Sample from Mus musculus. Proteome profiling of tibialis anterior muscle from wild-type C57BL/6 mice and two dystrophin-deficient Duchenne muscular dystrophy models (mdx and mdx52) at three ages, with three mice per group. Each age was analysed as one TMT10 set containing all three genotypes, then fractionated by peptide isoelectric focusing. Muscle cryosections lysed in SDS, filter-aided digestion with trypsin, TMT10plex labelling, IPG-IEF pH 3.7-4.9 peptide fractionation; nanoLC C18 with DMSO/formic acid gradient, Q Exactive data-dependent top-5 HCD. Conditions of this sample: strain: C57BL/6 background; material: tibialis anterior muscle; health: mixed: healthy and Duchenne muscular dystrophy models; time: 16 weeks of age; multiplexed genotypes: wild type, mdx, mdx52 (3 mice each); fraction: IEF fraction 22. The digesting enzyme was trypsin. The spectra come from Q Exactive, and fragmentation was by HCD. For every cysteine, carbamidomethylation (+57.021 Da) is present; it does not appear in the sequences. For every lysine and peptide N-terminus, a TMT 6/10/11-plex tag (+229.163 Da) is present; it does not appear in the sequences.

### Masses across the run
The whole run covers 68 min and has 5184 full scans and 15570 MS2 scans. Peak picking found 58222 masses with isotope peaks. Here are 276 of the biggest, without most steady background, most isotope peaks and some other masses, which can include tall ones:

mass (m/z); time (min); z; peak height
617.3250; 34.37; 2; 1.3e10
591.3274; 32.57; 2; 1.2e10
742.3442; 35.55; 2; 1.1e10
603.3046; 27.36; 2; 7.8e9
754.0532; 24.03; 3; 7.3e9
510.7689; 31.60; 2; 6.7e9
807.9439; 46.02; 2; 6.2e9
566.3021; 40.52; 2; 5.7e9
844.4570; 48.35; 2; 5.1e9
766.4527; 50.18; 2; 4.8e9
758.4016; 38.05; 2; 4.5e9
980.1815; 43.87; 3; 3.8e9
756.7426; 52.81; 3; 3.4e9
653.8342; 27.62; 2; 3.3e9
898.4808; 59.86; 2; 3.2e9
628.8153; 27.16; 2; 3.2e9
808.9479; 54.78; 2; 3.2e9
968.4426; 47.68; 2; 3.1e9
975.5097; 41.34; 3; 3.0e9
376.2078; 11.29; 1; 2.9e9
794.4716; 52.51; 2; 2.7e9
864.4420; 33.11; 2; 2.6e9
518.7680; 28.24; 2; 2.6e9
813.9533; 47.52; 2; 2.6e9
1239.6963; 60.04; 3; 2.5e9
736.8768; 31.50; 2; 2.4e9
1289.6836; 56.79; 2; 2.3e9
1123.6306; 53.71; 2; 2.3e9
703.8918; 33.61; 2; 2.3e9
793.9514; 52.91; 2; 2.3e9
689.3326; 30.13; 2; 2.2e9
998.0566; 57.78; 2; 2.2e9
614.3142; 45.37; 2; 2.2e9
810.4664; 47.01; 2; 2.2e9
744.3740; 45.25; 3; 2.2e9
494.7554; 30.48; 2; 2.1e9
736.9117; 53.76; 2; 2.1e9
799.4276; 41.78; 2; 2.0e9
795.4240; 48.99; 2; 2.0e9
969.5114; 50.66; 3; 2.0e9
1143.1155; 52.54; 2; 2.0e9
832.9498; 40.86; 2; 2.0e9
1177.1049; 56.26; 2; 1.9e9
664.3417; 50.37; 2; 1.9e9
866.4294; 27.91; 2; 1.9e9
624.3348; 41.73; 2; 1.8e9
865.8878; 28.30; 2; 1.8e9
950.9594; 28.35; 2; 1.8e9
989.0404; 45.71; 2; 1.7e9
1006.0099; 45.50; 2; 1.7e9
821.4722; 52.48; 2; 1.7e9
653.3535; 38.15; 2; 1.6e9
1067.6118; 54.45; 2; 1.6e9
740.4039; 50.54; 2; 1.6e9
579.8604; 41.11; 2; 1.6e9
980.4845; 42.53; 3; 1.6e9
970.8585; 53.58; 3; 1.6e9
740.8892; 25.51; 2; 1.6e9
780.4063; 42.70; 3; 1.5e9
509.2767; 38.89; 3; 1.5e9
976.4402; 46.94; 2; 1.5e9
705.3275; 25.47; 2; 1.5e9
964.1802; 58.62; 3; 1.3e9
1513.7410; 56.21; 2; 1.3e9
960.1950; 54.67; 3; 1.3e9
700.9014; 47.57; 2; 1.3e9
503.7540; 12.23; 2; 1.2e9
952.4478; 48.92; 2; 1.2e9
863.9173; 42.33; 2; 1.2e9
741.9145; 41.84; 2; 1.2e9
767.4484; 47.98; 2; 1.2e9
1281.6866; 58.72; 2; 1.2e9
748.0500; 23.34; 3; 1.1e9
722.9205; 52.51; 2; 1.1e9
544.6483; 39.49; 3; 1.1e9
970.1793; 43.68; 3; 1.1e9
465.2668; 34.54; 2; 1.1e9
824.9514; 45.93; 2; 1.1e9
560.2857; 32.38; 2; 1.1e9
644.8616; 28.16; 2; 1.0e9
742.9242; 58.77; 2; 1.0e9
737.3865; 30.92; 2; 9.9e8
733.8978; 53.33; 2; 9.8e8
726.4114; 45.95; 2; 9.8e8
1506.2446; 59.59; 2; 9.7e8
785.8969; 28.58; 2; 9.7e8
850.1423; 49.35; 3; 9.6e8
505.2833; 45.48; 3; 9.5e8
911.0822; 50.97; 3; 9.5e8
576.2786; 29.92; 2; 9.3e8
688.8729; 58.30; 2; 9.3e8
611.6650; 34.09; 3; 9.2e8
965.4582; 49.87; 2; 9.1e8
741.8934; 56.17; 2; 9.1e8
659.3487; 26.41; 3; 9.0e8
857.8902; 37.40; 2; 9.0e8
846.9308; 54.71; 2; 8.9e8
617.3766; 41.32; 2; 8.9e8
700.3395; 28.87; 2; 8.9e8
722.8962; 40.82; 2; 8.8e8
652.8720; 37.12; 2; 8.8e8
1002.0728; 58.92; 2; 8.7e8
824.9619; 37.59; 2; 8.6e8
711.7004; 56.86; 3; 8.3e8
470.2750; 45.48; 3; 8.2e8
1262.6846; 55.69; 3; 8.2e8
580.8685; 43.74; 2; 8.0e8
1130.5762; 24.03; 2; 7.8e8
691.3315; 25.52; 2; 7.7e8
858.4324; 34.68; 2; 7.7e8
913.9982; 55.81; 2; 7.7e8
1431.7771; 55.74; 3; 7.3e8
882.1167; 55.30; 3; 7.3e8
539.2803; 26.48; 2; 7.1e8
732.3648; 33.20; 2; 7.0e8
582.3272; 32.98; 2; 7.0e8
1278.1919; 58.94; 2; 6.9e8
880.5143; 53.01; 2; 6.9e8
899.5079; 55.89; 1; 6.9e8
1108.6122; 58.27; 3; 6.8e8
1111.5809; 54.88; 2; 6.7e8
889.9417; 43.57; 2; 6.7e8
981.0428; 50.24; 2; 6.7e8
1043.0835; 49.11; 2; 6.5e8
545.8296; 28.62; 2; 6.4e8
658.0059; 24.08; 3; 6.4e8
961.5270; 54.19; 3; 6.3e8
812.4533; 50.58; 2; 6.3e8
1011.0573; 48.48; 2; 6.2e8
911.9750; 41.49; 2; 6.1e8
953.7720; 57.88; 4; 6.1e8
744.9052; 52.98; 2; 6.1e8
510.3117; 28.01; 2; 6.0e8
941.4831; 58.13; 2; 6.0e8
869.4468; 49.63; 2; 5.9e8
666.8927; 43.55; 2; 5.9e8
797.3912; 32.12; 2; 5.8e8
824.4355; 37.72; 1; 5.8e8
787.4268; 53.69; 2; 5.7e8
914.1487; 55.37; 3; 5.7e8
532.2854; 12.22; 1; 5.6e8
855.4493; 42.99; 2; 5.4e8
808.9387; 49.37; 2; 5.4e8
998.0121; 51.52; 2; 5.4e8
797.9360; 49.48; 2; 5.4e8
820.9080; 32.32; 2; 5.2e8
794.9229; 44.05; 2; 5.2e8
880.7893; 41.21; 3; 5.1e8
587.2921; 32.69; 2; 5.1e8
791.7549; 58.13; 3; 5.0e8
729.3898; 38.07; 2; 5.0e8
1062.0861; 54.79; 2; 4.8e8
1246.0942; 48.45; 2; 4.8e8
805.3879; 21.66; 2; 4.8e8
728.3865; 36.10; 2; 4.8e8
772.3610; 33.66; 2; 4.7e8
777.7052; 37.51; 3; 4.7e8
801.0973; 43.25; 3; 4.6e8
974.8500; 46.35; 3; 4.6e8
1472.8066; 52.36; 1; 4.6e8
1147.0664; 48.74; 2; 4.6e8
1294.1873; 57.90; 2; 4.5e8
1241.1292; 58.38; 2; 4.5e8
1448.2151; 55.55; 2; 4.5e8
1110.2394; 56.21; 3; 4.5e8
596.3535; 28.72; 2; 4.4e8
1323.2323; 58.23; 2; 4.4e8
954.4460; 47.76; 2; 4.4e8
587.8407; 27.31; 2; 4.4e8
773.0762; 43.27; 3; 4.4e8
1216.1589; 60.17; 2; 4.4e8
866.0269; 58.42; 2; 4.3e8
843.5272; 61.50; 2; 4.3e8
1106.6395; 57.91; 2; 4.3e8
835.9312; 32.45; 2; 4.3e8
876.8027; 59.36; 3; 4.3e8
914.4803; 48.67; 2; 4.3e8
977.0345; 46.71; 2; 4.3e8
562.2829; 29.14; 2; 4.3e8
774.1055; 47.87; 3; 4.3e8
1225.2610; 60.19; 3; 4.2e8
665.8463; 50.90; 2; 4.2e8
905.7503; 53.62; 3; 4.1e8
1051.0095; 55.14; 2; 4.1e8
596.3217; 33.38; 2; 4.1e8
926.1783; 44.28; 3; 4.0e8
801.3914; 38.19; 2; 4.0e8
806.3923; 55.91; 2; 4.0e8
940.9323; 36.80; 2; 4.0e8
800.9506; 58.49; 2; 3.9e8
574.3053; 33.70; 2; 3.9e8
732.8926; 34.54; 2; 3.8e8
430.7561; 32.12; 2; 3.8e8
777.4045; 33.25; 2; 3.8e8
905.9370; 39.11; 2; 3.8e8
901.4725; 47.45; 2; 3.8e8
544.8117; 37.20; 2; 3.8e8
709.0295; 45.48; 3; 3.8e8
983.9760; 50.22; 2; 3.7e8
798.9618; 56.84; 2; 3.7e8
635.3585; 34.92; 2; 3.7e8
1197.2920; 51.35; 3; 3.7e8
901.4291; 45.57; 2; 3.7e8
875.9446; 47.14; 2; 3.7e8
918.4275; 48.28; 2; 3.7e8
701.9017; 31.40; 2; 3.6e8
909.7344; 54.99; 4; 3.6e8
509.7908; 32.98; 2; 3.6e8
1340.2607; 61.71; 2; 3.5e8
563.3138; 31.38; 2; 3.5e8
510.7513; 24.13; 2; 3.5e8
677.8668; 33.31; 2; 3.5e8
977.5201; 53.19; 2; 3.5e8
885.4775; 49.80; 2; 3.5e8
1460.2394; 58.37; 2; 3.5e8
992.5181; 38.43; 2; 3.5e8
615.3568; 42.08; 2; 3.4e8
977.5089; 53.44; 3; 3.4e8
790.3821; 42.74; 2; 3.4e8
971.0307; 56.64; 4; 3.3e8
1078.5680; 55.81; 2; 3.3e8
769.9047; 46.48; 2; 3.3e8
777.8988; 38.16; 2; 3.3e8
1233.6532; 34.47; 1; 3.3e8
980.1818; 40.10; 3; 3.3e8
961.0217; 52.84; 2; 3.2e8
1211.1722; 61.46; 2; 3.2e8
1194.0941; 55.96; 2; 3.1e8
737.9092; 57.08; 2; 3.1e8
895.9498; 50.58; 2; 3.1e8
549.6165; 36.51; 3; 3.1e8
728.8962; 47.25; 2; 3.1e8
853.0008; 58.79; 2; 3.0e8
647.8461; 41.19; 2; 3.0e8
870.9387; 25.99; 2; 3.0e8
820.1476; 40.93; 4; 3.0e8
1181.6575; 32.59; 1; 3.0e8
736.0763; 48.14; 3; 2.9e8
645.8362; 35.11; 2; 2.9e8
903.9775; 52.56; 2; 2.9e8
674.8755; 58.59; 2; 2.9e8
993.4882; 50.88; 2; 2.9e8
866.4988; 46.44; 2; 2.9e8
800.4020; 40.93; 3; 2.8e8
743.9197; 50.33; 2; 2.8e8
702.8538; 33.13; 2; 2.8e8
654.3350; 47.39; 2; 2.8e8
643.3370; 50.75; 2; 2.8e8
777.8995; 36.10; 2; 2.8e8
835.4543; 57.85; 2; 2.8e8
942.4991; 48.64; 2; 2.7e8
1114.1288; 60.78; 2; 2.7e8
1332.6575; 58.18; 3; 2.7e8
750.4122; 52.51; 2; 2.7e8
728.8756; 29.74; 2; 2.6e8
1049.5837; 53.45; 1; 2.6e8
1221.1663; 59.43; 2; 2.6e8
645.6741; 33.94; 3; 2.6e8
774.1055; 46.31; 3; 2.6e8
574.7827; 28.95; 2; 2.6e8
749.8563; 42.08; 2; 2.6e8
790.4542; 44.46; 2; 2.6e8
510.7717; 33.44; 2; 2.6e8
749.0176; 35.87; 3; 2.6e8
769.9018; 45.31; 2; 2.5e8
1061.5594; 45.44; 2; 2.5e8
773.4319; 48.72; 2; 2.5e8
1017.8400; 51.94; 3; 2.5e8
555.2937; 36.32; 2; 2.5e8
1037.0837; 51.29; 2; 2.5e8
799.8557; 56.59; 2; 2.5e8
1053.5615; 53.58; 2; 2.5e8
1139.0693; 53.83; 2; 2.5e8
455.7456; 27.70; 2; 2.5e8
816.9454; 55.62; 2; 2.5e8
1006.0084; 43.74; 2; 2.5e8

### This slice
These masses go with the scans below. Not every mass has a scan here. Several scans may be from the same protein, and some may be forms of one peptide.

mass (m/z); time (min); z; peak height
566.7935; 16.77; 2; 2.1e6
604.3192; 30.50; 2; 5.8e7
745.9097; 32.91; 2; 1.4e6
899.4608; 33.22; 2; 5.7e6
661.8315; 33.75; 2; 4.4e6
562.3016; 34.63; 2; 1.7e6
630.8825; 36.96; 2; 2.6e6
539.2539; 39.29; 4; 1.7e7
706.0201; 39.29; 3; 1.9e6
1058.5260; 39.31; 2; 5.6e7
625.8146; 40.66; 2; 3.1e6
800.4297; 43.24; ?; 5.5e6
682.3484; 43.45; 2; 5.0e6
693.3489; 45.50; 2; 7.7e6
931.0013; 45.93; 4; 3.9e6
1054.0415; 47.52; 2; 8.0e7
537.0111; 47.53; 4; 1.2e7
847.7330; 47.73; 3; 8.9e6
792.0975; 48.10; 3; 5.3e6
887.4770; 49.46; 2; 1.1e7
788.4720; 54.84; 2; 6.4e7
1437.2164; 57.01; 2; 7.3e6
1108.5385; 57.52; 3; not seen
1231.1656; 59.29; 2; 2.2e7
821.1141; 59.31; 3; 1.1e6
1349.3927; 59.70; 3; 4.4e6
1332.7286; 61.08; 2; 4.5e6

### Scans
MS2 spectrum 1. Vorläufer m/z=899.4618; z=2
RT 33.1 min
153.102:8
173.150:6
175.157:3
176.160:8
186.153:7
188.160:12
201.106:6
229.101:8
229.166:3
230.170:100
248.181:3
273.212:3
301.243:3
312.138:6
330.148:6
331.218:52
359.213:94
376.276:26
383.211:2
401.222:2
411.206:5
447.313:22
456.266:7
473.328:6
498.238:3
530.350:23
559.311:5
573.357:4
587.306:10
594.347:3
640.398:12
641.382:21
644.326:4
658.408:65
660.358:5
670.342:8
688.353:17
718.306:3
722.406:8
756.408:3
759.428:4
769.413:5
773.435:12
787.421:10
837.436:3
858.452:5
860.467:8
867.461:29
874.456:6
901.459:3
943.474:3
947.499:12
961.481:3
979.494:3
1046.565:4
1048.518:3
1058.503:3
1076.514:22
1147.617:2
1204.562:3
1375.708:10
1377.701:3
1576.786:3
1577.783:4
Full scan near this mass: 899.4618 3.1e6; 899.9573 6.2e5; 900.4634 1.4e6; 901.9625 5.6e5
Match: EPMTVSSDQM[Oxidation]AK
Confidence in the match: 0.99
Annotated peaks:
y1: 376.28
y2: 447.31
y3: 594.35
y4: 722.41
y5: 837.44
b1: 359.21
b2: 456.27
b3: 587.31
b4: 688.35
b5: 787.42
b6: 874.46
b7: 961.48
b8: 1076.51
b9: 1204.56
y3-CH4SO: 530.35
y4-CH4SO: 658.41
y5-CH4SO: 773.44
y6-CH4SO: 860.47
y7-CH4SO: 947.50
y8-CH4SO: 1046.57
y9-CH4SO: 1147.62
y11-CH4SO: 1375.71
b4-H2O: 670.34
b5-H2O: 769.41
b7-H2O: 943.47
b8-H2O: 1058.50
a1: 331.22
a3: 559.31
a4: 660.36
a5: 759.43
a8: 1048.52
p-CH4SO++: 867.46
int PM-CO: 201.11
int PM: 229.10
int PMT-H2O: 312.14
int PMT: 330.15
cleaved tag: 230.17

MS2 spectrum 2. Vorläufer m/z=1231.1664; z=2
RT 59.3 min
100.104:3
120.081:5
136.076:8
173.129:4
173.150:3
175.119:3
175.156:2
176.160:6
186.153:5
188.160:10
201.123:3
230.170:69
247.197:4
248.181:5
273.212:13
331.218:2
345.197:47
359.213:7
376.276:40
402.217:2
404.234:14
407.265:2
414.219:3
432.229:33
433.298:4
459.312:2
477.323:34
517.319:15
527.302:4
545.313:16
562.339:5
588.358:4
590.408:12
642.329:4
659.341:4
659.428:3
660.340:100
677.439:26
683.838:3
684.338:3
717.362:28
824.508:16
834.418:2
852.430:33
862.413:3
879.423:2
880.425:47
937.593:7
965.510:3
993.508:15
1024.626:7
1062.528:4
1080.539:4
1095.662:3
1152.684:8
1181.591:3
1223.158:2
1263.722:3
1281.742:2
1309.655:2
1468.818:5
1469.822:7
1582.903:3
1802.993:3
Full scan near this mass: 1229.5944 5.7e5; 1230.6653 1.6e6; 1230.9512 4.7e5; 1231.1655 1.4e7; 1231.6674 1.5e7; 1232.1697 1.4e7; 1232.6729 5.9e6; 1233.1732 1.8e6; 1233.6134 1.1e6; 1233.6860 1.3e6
Match: DSLDGYISTQGASLFSLTK
Confidence in the match: 0.99
Annotated peaks:
y1: 376.28
y2: 477.32
y3: 590.41
y4: 677.44
y5: 824.51
y6: 937.59
y7: 1024.63
y8: 1095.66
y9: 1152.68
y12: 1468.82
b1: 345.20
b2: 432.23
b3: 545.31
b4: 660.34
b5: 717.36
b6: 880.43
b7: 993.51
b8: 1080.54
b9: 1181.59
b10: 1309.66
y2-H2O: 459.31
y4-H2O: 659.43
y10-NH3: 1263.72
b2-H2O: 414.22
b3-H2O: 527.30
b4-H2O: 642.33
b6-H2O: 862.41
b8-H2O: 1062.53
a2: 404.23
a3: 517.32
a6: 852.43
a7: 965.51
int SL-CO: 173.13
int SL: 201.12
immonium F: 120.08
immonium Y: 136.08
cleaved tag: 230.17
y12 isotope: 1469.82

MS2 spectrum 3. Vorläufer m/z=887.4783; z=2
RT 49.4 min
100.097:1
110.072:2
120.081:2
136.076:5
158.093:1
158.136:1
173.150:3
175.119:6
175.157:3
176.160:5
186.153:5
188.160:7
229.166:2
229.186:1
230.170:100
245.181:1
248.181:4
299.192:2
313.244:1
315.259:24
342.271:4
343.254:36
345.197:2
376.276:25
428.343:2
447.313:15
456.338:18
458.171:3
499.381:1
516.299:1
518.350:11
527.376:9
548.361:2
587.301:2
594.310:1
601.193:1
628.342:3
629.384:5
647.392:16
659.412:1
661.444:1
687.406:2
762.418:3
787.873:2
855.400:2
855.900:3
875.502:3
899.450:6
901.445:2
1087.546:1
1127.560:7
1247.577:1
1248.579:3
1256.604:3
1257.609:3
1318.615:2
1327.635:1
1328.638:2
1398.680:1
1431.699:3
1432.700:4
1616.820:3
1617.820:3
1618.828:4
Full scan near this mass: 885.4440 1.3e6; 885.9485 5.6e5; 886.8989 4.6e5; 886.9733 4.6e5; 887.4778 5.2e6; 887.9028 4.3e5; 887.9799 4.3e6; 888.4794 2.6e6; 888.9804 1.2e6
Match: ILACD[Dehydrated]DLDEAAK
Confidence in the match: 0.45
Runners-up: ILACDD[Dehydrated]LDEAAK (0.45)
These differ only in where the modification sits.
Annotated peaks, taking the likeliest candidate:
y1: 376.28
y2: 447.31
y3: 518.35
y4: 647.39
y5: 762.42
y6: 875.50
y8: 1087.55
y9: 1247.58
y10: 1318.62
y11: 1431.70
b1: 343.25
b2: 456.34
b3: 527.38
b4: 687.41
b6: 899.45
b8: 1127.56
b9: 1256.60
b10: 1327.64
b11: 1398.68
y4-H2O: 629.38
a1: 315.26
a2: 428.34
a3: 499.38
a4: 659.41
cleaved tag: 230.17
b9 isotope: 1257.61
y11 isotope: 1432.70

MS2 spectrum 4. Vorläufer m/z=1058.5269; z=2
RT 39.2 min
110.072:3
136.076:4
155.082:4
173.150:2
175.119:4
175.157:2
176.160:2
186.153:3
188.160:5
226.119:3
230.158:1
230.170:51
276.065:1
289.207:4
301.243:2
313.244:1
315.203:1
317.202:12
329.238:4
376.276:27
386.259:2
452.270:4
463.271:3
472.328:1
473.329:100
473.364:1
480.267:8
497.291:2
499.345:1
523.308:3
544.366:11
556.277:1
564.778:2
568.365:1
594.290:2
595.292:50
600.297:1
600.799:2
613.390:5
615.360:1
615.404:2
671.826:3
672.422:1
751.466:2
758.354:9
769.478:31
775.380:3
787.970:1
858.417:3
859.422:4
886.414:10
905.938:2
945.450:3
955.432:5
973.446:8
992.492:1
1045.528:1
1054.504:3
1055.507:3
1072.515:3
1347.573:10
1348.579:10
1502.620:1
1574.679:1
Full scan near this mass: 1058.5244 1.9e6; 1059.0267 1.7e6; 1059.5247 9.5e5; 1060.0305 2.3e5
Match: SYDYQSVCDPGAAPK
Confidence in the match: 0.99
Annotated peaks:
y1: 376.28
y2: 473.33
y3: 544.37
y4: 615.40
y5: 672.42
y6: 769.48
b1: 317.20
b2: 480.27
b3: 595.29
b4: 758.35
b5: 886.41
b6: 973.45
b7: 1072.52
b9: 1347.57
b6-H2O: 955.43
b7-H2O: 1054.50
a1: 289.21
a2: 452.27
a5: 858.42
a6: 945.45
int PG: 155.08
int PGA: 226.12
int CD: 276.07
immonium Y: 136.08
cleaved tag: 230.17
b7-H2O isotope: 1055.51
b9 isotope: 1348.58

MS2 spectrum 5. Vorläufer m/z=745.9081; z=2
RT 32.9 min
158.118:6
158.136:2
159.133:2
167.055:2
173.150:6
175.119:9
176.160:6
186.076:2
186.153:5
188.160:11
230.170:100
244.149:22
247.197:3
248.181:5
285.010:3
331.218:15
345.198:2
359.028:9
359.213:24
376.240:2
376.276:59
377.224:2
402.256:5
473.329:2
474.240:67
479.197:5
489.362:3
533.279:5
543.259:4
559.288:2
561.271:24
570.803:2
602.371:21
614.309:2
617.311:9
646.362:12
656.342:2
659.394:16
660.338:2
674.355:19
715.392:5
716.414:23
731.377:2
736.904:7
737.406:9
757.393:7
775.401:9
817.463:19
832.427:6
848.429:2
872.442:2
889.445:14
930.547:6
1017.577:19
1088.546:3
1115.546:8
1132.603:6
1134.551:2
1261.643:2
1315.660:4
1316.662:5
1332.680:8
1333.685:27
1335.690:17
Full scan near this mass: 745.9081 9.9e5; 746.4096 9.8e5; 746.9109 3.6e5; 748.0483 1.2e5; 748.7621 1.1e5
Match: EDSLTGGPEK
Confidence in the match: 0.99
Annotated peaks:
y1: 376.28
y3: 602.37
y4: 659.39
y5: 716.41
y6: 817.46
y7: 930.55
y8: 1017.58
y9: 1132.60
b1: 359.21
b2: 474.24
b3: 561.27
b4: 674.36
b5: 775.40
b6: 832.43
b7: 889.45
b9: 1115.55
b3-H2O: 543.26
b4-H2O: 656.34
b5-H2O: 757.39
a1: 331.22
a3: 533.28
a4: 646.36
p-H2O++: 736.90
cleaved tag: 230.17
p-H2O++ isotope: 737.41

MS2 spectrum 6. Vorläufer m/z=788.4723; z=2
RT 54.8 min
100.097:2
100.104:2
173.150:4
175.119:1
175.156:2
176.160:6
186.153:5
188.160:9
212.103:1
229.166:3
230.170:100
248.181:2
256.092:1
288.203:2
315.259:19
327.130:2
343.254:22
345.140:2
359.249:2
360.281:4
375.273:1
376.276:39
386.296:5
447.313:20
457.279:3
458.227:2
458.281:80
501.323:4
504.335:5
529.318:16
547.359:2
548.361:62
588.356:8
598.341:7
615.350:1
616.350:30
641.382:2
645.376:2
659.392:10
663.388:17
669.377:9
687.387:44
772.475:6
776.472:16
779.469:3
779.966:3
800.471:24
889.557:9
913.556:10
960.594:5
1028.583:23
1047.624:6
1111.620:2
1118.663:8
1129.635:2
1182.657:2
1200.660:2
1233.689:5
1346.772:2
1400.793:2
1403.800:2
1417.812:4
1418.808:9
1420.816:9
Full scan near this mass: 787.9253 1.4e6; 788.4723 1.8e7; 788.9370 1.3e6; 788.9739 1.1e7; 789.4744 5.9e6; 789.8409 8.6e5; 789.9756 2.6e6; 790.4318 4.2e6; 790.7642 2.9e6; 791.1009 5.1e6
Match: LDASAILDTAK
Confidence in the match: 0.99
Annotated peaks:
y1: 376.28
y2: 447.31
y3: 548.36
y4: 663.39
y5: 776.47
y6: 889.56
y7: 960.59
y8: 1047.62
y9: 1118.66
y10: 1233.69
b1: 343.25
b2: 458.28
b3: 529.32
b4: 616.35
b5: 687.39
b6: 800.47
b7: 913.56
b8: 1028.58
b9: 1129.64
b10: 1200.66
y1-NH3: 359.25
y4-H2O: 645.38
b4-H2O: 598.34
b5-H2O: 669.38
b9-H2O: 1111.62
b10-H2O: 1182.66
a1: 315.26
a3: 501.32
a4: 588.36
a5: 659.39
a6: 772.48
p-H2O++: 779.47
p-NH3++: 779.97
int DASA: 345.14
cleaved tag: 230.17

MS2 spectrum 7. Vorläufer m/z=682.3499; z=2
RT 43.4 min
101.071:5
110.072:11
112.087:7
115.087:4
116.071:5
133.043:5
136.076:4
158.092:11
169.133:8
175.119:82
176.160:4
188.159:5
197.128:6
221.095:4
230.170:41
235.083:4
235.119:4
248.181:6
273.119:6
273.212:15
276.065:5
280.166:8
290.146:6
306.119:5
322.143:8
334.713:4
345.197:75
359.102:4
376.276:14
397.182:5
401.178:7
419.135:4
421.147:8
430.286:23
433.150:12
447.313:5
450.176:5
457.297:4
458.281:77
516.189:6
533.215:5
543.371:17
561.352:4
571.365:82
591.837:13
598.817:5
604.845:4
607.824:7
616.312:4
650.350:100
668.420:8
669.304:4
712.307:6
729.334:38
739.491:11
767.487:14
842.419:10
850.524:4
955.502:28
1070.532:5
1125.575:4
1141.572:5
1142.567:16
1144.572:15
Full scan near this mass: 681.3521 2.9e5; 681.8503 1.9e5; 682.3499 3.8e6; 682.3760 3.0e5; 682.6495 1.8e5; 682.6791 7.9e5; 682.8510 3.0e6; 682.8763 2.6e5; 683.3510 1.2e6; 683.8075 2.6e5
Match: DLLPVM[Oxidation]CDR
Confidence in the match: 0.99
Annotated peaks:
y1: 175.12
y2: 290.15
y3: 450.18
b1: 345.20
b2: 458.28
b3: 571.37
b4: 668.42
b5: 767.49
y1-NH3: 158.09
y2-NH3: 273.12
y3-NH3: 433.15
y4-CH4SO: 533.22
y6-CH4SO: 729.33
y7-CH4SO: 842.42
y8-CH4SO: 955.50
b6-CH4SO: 850.52
b8-CH4SO: 1125.58
a2: 430.29
a3: 543.37
a5: 739.49
p-CH4SO++: 650.35
int PV-CO: 169.13
int PV: 197.13
int CD: 276.07
immonium R-NH3: 112.09
immonium C(cam): 133.04
cleaved tag: 230.17

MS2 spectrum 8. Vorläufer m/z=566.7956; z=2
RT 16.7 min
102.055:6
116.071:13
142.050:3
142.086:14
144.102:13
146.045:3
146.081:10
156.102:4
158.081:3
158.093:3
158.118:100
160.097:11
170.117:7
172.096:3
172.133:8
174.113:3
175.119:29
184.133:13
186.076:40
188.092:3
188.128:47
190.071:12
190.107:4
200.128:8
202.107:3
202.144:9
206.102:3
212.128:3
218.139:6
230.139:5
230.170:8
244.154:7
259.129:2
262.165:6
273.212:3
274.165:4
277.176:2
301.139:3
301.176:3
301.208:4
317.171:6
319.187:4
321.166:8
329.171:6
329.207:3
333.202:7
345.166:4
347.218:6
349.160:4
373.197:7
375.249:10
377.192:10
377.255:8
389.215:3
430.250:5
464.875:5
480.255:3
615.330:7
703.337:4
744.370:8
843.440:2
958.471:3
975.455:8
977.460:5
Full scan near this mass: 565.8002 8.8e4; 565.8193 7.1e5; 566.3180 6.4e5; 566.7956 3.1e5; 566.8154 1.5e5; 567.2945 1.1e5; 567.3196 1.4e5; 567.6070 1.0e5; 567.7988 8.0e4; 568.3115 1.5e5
Match: AEGQEVDR
Confidence in the match: 0.90
Annotated peaks:
y1: 175.12
y3: 389.22
y6: 703.34
b1: 301.21
b2: 430.25
b4: 615.33
b5: 744.37
b6: 843.44
b7: 958.47
y1-NH3: 158.09
a1: 273.21
immonium E: 102.06
cleaved tag: 230.17

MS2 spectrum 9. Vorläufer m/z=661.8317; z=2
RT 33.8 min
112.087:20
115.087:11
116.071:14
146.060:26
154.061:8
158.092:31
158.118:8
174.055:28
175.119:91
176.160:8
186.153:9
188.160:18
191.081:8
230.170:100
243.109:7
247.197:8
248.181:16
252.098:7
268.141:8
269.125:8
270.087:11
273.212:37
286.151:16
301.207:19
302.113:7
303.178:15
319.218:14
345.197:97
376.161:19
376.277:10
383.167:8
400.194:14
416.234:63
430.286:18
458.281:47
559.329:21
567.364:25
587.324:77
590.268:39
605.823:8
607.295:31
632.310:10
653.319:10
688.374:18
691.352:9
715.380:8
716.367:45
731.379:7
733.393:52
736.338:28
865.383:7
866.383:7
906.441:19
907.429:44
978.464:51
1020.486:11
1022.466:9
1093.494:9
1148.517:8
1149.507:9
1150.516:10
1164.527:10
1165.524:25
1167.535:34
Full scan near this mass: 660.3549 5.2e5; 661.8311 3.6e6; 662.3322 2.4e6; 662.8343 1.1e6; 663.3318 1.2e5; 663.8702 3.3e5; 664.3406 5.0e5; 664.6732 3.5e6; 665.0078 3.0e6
Match: DLEEW[Trp->Kynurenin]NQR
Confidence in the match: 0.90
Annotated peaks:
y1: 175.12
y2: 303.18
y4: 607.30
y5: 736.34
y6: 865.38
y7: 978.46
b1: 345.20
b2: 458.28
b3: 587.32
b4: 716.37
b5: 906.44
b6: 1020.49
y1-NH3: 158.09
y2-NH3: 286.15
y3-NH3: 400.19
y4-NH3: 590.27
a2: 430.29
a3: 559.33
a4: 688.37
p-NH3++: 653.32
int NQ: 243.11
immonium R-NH3: 112.09
cleaved tag: 230.17

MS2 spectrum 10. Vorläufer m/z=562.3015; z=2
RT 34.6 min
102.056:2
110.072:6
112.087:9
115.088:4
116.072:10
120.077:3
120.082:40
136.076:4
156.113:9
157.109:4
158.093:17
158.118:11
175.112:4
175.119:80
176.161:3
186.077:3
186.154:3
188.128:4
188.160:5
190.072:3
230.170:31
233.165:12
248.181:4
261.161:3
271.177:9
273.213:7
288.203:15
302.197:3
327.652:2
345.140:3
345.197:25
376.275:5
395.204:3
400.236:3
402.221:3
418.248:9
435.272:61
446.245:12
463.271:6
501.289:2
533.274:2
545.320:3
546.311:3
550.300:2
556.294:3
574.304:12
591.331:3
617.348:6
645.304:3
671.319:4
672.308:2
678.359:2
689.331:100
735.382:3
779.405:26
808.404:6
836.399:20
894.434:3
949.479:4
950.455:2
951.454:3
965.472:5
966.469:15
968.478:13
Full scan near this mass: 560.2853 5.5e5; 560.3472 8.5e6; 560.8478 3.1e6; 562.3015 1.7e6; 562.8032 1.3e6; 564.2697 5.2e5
Match: DTQDFIR
Confidence in the match: 0.99
Annotated peaks:
y1: 175.12
y2: 288.20
y3: 435.27
y4: 550.30
y5: 678.36
y6: 779.41
b1: 345.20
b2: 446.25
b3: 574.30
b4: 689.33
b5: 836.40
b6: 949.48
y1-H2O: 157.11
y1-NH3: 158.09
y2-NH3: 271.18
y4-NH3: 533.27
b3-H2O: 556.29
b4-H2O: 671.32
b4-NH3: 672.31
a2: 418.25
a3: 546.31
a5: 808.40
int FI-CO: 233.17
int FI: 261.16
int TQD: 345.14
immonium R-NH3: 112.09
immonium F: 120.08
cleaved tag: 230.17

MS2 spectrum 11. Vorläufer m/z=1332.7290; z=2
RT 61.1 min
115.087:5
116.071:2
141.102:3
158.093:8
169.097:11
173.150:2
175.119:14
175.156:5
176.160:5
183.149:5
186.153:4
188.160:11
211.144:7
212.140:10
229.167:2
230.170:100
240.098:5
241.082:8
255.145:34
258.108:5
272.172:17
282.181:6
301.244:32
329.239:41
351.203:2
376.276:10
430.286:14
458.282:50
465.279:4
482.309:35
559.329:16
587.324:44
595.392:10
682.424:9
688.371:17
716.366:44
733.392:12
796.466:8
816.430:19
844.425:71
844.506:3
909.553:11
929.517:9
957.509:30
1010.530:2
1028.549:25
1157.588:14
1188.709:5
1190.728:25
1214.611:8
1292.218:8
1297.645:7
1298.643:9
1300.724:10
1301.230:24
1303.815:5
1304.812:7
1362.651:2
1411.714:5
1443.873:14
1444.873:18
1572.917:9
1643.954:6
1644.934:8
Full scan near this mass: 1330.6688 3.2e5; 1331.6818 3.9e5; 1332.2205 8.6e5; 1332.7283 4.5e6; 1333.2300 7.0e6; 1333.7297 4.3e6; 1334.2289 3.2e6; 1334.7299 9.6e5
Match: VEEEQLAEGM[Oxidation]LPAILNSLPLPR
Confidence in the match: 0.99
Annotated peaks:
y1: 175.12
y2: 272.17
y4: 482.31
y5: 595.39
y6: 682.42
y7: 796.47
y8: 909.55
y11: 1190.73
y12: 1303.82
b1: 329.24
b2: 458.28
b3: 587.32
b4: 716.37
b5: 844.43
b6: 957.51
b7: 1028.55
b8: 1157.59
b9: 1214.61
y1-NH3: 158.09
y2-NH3: 255.15
y4-NH3: 465.28
y14-CH4SO: 1443.87
y15-CH4SO: 1572.92
y16-CH4SO: 1643.95
b7-H2O: 1010.53
b10-CH4SO: 1297.65
a1: 301.24
a2: 430.29
a3: 559.33
a4: 688.37
a5: 816.43
a6: 929.52
p-CH4SO++: 1300.72
int PA-CO: 141.10
int PA: 169.10
int LP-CO: 183.15
int LP: 211.14
int EQ-H2O: 240.10
int EQ: 258.11
int LPA: 282.18
cleaved tag: 230.17
b10-CH4SO isotope: 1298.64
p-CH4SO++ isotope: 1301.23
y12 isotope: 1304.81
y14-CH4SO isotope: 1444.87

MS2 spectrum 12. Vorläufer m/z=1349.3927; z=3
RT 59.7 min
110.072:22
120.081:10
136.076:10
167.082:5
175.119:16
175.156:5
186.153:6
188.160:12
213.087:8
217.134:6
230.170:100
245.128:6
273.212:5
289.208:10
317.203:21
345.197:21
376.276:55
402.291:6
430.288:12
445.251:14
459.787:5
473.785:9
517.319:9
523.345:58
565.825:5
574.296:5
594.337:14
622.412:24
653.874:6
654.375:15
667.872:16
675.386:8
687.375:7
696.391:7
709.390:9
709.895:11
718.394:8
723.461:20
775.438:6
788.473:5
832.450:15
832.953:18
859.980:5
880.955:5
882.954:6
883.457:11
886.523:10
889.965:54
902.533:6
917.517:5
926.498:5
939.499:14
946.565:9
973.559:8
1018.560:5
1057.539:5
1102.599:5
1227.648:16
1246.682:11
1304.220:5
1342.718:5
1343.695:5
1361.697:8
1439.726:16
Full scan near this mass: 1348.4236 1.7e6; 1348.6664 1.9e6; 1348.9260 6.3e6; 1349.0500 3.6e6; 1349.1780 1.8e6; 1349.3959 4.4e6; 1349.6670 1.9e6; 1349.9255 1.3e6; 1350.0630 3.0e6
Match: SLSGTLTELDDKLSSGLTSGALPDAVNQQLEAAQR as its M+2 isotope
Confidence in the match: 0.90
Annotated peaks:
y1: 175.12
y4: 445.25
y5: 574.30
y6: 687.38
y9: 1057.54
y11: 1227.65
y13: 1439.73
b1: 317.20
b2: 430.29
b3: 517.32
b5: 675.39
b6: 788.47
b8: 1018.56
b10: 1246.68
b11: 1361.70
b12++: 859.98
b11-H2O: 1343.70
a1: 289.21
a2: 402.29
p-H2O+++: 1342.72
cleaved tag: 230.17

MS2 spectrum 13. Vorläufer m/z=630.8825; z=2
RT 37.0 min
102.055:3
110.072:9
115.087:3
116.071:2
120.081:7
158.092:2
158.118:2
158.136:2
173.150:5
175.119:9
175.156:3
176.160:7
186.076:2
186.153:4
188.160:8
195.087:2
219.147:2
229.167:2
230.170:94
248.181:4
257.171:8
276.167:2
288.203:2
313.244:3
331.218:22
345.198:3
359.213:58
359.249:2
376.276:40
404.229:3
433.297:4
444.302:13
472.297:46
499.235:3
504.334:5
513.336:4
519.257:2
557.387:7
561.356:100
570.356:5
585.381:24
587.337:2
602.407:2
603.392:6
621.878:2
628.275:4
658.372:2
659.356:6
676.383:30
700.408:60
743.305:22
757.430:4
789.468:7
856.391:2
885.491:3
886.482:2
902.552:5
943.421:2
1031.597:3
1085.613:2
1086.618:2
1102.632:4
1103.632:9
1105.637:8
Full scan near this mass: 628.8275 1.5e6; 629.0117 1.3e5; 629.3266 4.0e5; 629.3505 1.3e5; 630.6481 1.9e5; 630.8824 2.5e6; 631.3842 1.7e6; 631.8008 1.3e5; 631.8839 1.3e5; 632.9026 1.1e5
Match: ELLN[Deamidated]GQK
Confidence in the match: 0.99
Annotated peaks:
y1: 376.28
y2: 504.33
y3: 561.36
y4: 676.38
y5: 789.47
y6: 902.55
b1: 359.21
b2: 472.30
b3: 585.38
b4: 700.41
b5: 757.43
b6: 885.49
y1-NH3: 359.25
y4-H2O: 658.37
y4-NH3: 659.36
a1: 331.22
a2: 444.30
a3: 557.39
p-H2O++: 621.88
immonium E: 102.06
cleaved tag: 230.17

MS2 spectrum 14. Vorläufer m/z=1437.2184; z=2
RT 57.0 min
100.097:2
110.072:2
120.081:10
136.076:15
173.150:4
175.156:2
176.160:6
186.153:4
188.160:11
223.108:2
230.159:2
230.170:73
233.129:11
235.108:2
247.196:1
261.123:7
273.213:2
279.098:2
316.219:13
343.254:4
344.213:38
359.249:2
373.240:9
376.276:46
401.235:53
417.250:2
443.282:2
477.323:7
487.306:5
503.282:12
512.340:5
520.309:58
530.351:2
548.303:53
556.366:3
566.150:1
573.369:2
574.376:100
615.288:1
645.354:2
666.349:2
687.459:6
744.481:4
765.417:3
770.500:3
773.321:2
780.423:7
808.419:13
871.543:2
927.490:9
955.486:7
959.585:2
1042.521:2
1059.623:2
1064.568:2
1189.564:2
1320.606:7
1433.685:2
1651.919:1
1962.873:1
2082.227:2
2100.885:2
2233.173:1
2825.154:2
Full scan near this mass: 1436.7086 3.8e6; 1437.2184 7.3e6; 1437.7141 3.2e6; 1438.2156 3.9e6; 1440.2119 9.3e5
Match: NGFPYFSYDLGSGDTSTM[Oxidation]IPTK as its M+1 isotope
Confidence in the match: 0.99
Annotated peaks:
y1: 376.28
y2: 477.32
y3: 574.38
y4: 687.46
b1: 344.21
b2: 401.24
b3: 548.30
b4: 645.35
b5: 808.42
b6: 955.49
b7: 1042.52
b9: 1320.61
b10: 1433.69
y1-NH3: 359.25
y3-H2O: 556.37
y5-CH4SO: 770.50
y6-CH4SO: 871.54
y8-CH4SO: 1059.62
a1: 316.22
a2: 373.24
a3: 520.31
a5: 780.42
a6: 927.49
int PY-CO: 233.13
int FS: 235.11
int PY: 261.12
int YD: 279.10
immonium F: 120.08
immonium Y: 136.08
cleaved tag: 230.17

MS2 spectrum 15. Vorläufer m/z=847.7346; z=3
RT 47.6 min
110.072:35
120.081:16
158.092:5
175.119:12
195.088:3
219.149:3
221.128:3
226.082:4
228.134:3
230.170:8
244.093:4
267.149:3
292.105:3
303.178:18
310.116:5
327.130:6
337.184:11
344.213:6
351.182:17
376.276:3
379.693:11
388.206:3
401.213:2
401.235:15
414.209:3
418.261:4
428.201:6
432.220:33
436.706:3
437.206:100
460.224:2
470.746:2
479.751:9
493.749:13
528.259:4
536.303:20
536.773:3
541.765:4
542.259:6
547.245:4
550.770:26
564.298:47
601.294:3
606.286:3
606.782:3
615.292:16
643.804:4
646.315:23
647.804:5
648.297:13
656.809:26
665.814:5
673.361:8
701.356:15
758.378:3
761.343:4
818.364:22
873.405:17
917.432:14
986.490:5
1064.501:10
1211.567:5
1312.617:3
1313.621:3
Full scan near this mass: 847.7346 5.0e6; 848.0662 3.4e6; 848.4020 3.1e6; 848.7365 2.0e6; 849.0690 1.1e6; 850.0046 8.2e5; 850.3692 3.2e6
Match: NGYHGDLNETFFVGDVDEGAR
Confidence in the match: 0.99
Annotated peaks:
y1: 175.12
y3: 303.18
y4: 432.22
y5: 547.25
y6: 646.32
y7: 761.34
y8: 818.36
y9: 917.43
y10: 1064.50
y11: 1211.57
y11++: 606.29
y12: 1312.62
y12++: 656.81
b1: 344.21
b2: 401.24
b3: 564.30
b4: 701.36
b4++: 351.18
b5: 758.38
b5++: 379.69
b6: 873.41
b6++: 437.21
b7: 986.49
b7++: 493.75
b8++: 550.77
b9++: 615.29
b10++: 665.81
y1-NH3: 158.09
y4-H2O: 414.21
y12-H2O++: 647.80
y12-NH3++: 648.30
b6-H2O++: 428.20
b8-H2O++: 541.77
b8-NH3++: 542.26
b9-NH3++: 606.78
a3: 536.30
a4: 673.36
int HG: 195.09
int NE-H2O: 226.08
int LN: 228.13
int NE: 244.09
int HGD: 310.12
immonium H: 110.07
immonium F: 120.08
cleaved tag: 230.17
y12 isotope: 1313.62

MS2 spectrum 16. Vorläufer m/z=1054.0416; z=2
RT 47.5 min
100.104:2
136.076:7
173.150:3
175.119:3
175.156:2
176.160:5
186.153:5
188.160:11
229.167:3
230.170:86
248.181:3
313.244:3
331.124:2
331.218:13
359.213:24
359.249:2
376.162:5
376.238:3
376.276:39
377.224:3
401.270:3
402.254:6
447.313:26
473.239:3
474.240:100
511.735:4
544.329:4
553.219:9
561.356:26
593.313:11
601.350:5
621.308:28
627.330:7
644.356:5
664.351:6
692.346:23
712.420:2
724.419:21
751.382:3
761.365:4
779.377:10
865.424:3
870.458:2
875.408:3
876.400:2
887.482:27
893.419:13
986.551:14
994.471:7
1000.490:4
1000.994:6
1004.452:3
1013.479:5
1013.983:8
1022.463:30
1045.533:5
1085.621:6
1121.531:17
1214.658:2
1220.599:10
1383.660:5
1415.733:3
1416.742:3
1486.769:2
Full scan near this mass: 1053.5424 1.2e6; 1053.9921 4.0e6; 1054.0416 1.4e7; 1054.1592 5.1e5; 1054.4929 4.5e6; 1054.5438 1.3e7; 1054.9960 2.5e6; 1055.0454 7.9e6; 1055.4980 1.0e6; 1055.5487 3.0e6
Match: EDFASNEVVYYNAK
Confidence in the match: 0.99
Annotated peaks:
y1: 376.28
y2: 447.31
y3: 561.36
y4: 724.42
y5: 887.48
y6: 986.55
y7: 1085.62
y8: 1214.66
y10: 1415.73
y11: 1486.77
b1: 359.21
b2: 474.24
b3: 621.31
b4: 692.35
b5: 779.38
b6: 893.42
b7: 1022.46
b8: 1121.53
b9: 1220.60
b10: 1383.66
y1-NH3: 359.25
y3-NH3: 544.33
y5-NH3: 870.46
b5-H2O: 761.37
b6-H2O: 875.41
b6-NH3: 876.40
b7-H2O: 1004.45
a1: 331.22
a3: 593.31
a4: 664.35
a5: 751.38
a6: 865.42
a7: 994.47
p-NH3++: 1045.53
int SNE: 331.12
immonium Y: 136.08
cleaved tag: 230.17
y10 isotope: 1416.74

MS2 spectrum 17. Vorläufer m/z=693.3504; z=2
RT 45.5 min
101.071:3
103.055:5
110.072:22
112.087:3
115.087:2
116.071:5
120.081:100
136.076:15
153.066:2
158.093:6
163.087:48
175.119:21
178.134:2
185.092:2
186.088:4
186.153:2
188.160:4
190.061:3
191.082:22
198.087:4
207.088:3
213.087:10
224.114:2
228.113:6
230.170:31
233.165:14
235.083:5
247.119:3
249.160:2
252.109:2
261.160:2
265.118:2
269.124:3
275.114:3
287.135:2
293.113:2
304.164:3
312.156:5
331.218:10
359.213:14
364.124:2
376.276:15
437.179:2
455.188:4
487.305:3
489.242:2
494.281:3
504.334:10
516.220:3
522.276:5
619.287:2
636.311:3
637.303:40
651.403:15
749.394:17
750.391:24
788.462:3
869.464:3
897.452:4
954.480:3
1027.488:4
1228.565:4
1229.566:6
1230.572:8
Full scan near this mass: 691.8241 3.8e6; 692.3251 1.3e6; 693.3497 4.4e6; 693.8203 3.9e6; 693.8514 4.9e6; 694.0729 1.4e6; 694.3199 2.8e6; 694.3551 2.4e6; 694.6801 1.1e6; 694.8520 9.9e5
Match: EYDLFGQER
Confidence in the match: 0.99
Annotated peaks:
y1: 175.12
y2: 304.16
y4: 489.24
y5: 636.31
y6: 749.39
y8: 1027.49
b1: 359.21
b2: 522.28
b3: 637.30
b4: 750.39
b5: 897.45
b6: 954.48
y1-NH3: 158.09
y2-NH3: 287.14
b3-H2O: 619.29
a1: 331.22
a2: 494.28
a5: 869.46
int GQ: 186.09
int LF-CO: 233.17
int LF: 261.16
immonium Q: 101.07
immonium R-NH3: 112.09
immonium F: 120.08
immonium Y: 136.08
cleaved tag: 230.17

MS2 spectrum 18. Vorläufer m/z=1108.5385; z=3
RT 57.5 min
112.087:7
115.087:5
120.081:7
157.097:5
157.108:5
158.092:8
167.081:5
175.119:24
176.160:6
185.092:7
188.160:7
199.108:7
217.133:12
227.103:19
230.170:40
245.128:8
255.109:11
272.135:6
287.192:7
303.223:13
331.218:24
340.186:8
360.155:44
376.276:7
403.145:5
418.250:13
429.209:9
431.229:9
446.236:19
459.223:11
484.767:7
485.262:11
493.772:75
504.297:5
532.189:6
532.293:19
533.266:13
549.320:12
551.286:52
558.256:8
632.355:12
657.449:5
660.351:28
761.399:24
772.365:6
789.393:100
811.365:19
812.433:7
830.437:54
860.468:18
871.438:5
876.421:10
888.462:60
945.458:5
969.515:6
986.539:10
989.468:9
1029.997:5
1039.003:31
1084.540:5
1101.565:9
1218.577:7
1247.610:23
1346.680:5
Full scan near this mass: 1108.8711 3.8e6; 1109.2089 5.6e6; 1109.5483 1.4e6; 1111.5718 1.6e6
Match: TSNQEVPFDVPELW[Dioxidation]FGDDRPSLSPSSR
Confidence in the match: 0.80
Annotated peaks:
y1: 175.12
y4: 446.24
y5: 533.27
y8: 830.44
y9: 986.54
y9++: 493.77
y10: 1101.57
y10++: 551.29
y15++: 876.42
y17++: 989.47
y18++: 1039.00
y21++: 1218.58
b1: 331.22
b2: 418.25
b3: 532.29
b4: 660.35
b5: 789.39
b6: 888.46
b9: 1247.61
b10: 1346.68
y1-H2O: 157.11
y1-NH3: 158.09
y4-NH3: 429.21
y8-H2O: 812.43
y9-NH3: 969.52
y9-H2O++: 484.77
y9-NH3++: 485.26
y10-NH3: 1084.54
y14-NH3++: 811.37
y18-H2O++: 1030.00
b5-NH3: 772.37
b6-NH3: 871.44
a1: 303.22
a3: 504.30
a4: 632.36
a5: 761.40
a6: 860.47
int PS-CO: 157.10
int PS-H2O: 167.08
int PS: 185.09
int PE-CO: 199.11
int PF-CO: 217.13
int PE: 227.10
int PF: 245.13
int DR: 272.14
int PEL: 340.19
int PFD: 360.16
int VPFD: 459.22
int PELW[Dioxidation]: 558.26
immonium R-NH3: 112.09
immonium F: 120.08
cleaved tag: 230.17

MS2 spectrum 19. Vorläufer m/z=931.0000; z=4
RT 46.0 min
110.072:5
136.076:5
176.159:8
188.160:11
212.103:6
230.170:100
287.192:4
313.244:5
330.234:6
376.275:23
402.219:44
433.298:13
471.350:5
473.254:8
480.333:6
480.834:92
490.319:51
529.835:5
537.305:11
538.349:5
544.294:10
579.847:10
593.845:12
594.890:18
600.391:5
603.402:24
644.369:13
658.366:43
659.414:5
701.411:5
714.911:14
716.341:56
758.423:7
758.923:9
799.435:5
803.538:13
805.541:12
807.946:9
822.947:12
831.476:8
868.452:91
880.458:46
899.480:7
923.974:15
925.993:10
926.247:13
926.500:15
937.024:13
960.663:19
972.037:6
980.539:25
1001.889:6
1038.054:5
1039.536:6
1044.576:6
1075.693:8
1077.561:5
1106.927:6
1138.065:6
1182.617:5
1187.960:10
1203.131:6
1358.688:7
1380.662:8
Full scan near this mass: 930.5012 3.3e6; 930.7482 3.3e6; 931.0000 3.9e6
Match: GDAAGDKLELSEDSPNSEQELDKIGGK as its M+2 isotope
Confidence in the match: 0.98
Annotated peaks:
y1: 376.28
y2: 433.30
y3: 490.32
y4: 603.40
y5: 960.66
y5++: 480.83
y6: 1075.69
y6++: 538.35
y7++: 594.89
y8++: 659.41
y11++: 831.48
y13++: 937.02
y14++: 980.54
y15++: 1038.05
y21+++: 1001.89
b1: 287.19
b2: 402.22
b3: 473.25
b4: 544.29
b6: 716.34
b7++: 537.31
b8++: 593.85
b9++: 658.37
b10++: 714.91
b11++: 758.42
b12++: 822.95
b13++: 880.46
b14++: 923.97
b23+++: 1039.54
y6-NH3++: 529.84
y14-NH3++: 972.04
p-H2O++++: 925.99
p-NH3++++: 926.25
int PN: 212.10
int KL: 471.35
int KLE: 600.39
cleaved tag: 230.17
b11++ isotope: 758.92
p-NH3++++ isotope: 926.50

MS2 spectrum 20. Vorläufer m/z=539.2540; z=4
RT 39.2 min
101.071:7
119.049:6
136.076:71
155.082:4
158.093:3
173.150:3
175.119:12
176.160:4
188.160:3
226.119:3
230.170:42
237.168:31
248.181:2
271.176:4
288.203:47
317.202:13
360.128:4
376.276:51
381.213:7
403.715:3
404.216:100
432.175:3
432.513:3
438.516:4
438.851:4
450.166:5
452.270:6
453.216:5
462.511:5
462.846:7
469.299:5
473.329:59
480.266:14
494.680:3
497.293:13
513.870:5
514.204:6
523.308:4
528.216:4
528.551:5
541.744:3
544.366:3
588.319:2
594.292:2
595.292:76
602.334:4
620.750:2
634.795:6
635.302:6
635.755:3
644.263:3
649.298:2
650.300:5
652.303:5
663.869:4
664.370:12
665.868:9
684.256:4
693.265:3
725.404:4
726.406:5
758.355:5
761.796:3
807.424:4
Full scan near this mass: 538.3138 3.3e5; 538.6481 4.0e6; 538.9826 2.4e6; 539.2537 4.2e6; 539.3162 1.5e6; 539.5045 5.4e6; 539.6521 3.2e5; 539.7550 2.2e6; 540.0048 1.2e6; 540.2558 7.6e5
Match: no reliable match

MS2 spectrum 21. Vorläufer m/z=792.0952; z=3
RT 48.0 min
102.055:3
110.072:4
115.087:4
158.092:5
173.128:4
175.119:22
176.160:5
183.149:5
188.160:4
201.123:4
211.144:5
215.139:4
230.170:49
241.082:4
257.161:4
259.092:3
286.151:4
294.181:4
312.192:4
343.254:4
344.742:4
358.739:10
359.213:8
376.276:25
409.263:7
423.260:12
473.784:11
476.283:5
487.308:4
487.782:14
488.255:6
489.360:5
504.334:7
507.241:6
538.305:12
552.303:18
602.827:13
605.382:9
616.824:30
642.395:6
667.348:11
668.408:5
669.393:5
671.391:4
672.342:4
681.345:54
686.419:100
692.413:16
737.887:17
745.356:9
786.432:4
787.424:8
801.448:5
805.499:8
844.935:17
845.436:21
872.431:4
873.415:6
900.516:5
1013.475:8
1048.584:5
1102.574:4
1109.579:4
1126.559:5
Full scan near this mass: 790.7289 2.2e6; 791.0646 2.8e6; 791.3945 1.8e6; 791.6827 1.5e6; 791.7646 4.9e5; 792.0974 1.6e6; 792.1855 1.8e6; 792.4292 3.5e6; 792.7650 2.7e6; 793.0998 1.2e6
Match: KEEEEEELVDPLTTVR
Confidence in the match: 0.99
Annotated peaks:
y1: 175.12
y4: 476.28
y6: 686.42
y7: 801.45
y8: 900.52
b2++: 358.74
b3++: 423.26
b4++: 487.78
b5++: 552.30
b6++: 616.82
b7++: 681.35
b8++: 737.89
b9++: 787.42
b10++: 844.94
y1-NH3: 158.09
y2-NH3: 257.16
y6-H2O: 668.41
y6-NH3: 669.39
b7-H2O++: 672.34
int TV-CO: 173.13
int PL-CO: 183.15
int TV: 201.12
int PL: 211.14
int LT: 215.14
int EE-H2O: 241.08
int EE: 259.09
int PLT-H2O: 294.18
int PLT: 312.19
immonium E: 102.06
cleaved tag: 230.17
b10++ isotope: 845.44

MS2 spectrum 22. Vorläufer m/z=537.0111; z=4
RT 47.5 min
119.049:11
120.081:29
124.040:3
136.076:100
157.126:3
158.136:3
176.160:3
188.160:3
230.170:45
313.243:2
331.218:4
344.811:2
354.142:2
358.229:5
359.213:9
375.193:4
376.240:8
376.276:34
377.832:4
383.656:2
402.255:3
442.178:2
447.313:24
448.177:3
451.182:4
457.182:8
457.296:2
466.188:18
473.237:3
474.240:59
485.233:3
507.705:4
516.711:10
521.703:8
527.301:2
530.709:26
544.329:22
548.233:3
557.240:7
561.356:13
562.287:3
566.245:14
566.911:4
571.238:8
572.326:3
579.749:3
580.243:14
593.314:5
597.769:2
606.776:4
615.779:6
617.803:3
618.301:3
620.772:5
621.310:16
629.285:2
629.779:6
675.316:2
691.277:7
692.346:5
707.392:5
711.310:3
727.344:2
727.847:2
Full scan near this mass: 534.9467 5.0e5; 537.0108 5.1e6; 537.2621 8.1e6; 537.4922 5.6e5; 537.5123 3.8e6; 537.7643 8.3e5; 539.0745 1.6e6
Against scan 16, this peptide measures about 37.95 Da heavier. Shared peaks include that scan's b1, b2, b3, b4, y1, y2 and y3.
Match: EDFASNEVVYYNAK + a calcium ion in place of two protons (+37.947 Da) (site open)
Confidence in the match: 0.90
Annotated peaks:
y1: 376.28
y2: 447.31
y3: 561.36
y10++: 727.34
b1: 359.21
b2: 474.24
b3: 621.31
b4: 692.35
y3-NH3: 544.33
y4-NH3: 707.39
y8-H2O++: 617.80
y8-NH3++: 618.30
y9-NH3++: 675.32
a1: 331.22
a3: 593.31
immonium F: 120.08
immonium Y: 136.08
cleaved tag: 230.17
y10++ isotope: 727.85

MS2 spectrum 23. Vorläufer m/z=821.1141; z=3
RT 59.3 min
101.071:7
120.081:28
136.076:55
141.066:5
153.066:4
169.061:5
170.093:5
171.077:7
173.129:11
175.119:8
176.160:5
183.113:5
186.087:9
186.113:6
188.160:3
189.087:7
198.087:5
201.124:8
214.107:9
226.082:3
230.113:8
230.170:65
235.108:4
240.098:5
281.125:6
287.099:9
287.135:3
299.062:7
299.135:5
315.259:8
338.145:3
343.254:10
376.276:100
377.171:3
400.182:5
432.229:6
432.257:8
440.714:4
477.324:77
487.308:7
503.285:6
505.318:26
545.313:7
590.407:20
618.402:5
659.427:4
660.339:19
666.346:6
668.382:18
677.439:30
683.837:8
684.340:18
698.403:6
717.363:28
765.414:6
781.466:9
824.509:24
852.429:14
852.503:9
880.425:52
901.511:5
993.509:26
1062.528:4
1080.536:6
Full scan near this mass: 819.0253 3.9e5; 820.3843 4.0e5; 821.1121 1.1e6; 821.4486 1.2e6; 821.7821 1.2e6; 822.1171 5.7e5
Same neutral mass as scan 2, at another charge and at about the same time. Shared peaks include that scan's b6, b7, b8, y1, y2, y3, y4 and y5.
Match: DSLDGYISTQGASLFSLTK
Confidence in the match: 0.99
Annotated peaks:
y1: 376.28
y2: 477.32
y3: 590.41
y4: 677.44
y5: 824.51
b2: 432.23
b3: 545.31
b4: 660.34
b5: 717.36
b6: 880.43
b7: 993.51
b8: 1080.54
y4-H2O: 659.43
b8-H2O: 1062.53
a6: 852.43
int ST-H2O: 171.08
int SL-CO: 173.13
int SL-H2O: 183.11
int QG: 186.09
int ST: 189.09
int SL: 201.12
int TQ: 230.11
int FS: 235.11
int TQG: 287.14
immonium Q: 101.07
immonium F: 120.08
immonium Y: 136.08
cleaved tag: 230.17

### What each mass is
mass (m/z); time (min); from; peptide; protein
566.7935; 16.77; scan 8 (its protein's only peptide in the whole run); AEGQEVDR; Cavin4 (rests on one peptide)
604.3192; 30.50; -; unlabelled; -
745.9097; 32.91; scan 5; EDSLTGGPEK; Dst
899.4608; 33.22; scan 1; EPMTVSSDQM[Oxidation]AK; Ca3
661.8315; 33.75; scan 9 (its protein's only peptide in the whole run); DLEEW[Trp->Kynurenin]NQR; Cltb (rests on one peptide)
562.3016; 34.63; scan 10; DTQDFIR; Dst
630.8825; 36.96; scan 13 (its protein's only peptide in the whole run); ELLN[Deamidated]GQK; Gpd1l (rests on one peptide)
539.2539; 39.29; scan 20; unlabelled; -
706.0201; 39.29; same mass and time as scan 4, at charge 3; SYDYQSVCDPGAAPK; Cacna2d1
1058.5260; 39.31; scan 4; SYDYQSVCDPGAAPK; Cacna2d1
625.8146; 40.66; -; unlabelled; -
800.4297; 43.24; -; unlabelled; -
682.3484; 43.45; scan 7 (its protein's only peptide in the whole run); DLLPVM[Oxidation]CDR; Usp7 (rests on one peptide)
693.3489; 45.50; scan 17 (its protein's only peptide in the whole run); EYDLFGQER; Asb14 (rests on one peptide)
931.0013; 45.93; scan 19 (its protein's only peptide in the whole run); GDAAGDKLELSEDSPNSEQELDKIGGK as its M+2 isotope; Skt (rests on one peptide)
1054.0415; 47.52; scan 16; EDFASNEVVYYNAK; Cacna2d1
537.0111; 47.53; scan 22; EDFASNEVVYYNAK plus a calcium ion in place of two protons (+37.947 Da), site not determined; Cacna2d1
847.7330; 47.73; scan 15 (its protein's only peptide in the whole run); NGYHGDLNETFFVGDVDEGAR; Metap1 (rests on one peptide)
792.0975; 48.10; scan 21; KEEEEEELVDPLTTVR; Uqcrh
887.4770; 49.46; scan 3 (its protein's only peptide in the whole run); ILACD[Dehydrated]DLDEAAK (site uncertain); Sucla2 (rests on one peptide)
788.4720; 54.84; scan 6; LDASAILDTAK; Lrpprc
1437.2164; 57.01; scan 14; NGFPYFSYDLGSGDTSTM[Oxidation]IPTK as its M+1 isotope; Lama2
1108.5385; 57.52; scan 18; TSNQEVPFDVPELW[Dioxidation]FGDDRPSLSPSSR (uncertain); Lrpprc, if the peptide is right
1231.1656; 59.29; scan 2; DSLDGYISTQGASLFSLTK; Plg
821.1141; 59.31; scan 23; DSLDGYISTQGASLFSLTK; Plg
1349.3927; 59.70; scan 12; SLSGTLTELDDKLSSGLTSGALPDAVNQQLEAAQR as its M+2 isotope; Dst
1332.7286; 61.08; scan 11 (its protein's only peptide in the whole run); VEEEQLAEGM[Oxidation]LPAILNSLPLPR; Slc8a3 (rests on one peptide)

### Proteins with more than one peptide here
- Scans 4, 16 and 22: 2 peptides of Voltage-dependent calcium channel subunit alpha-2/delta-1 (Cacna2d1, O08532). These scans cover residues 115-128 and 897-911 of its 1103 residues.
- Scans 5, 10 and 12: 3 peptides of Dystonin (Dst, Q91ZU6). These scans cover residues 2900-2909, 4678-4712 and 5998-6004 of its 7393 residues.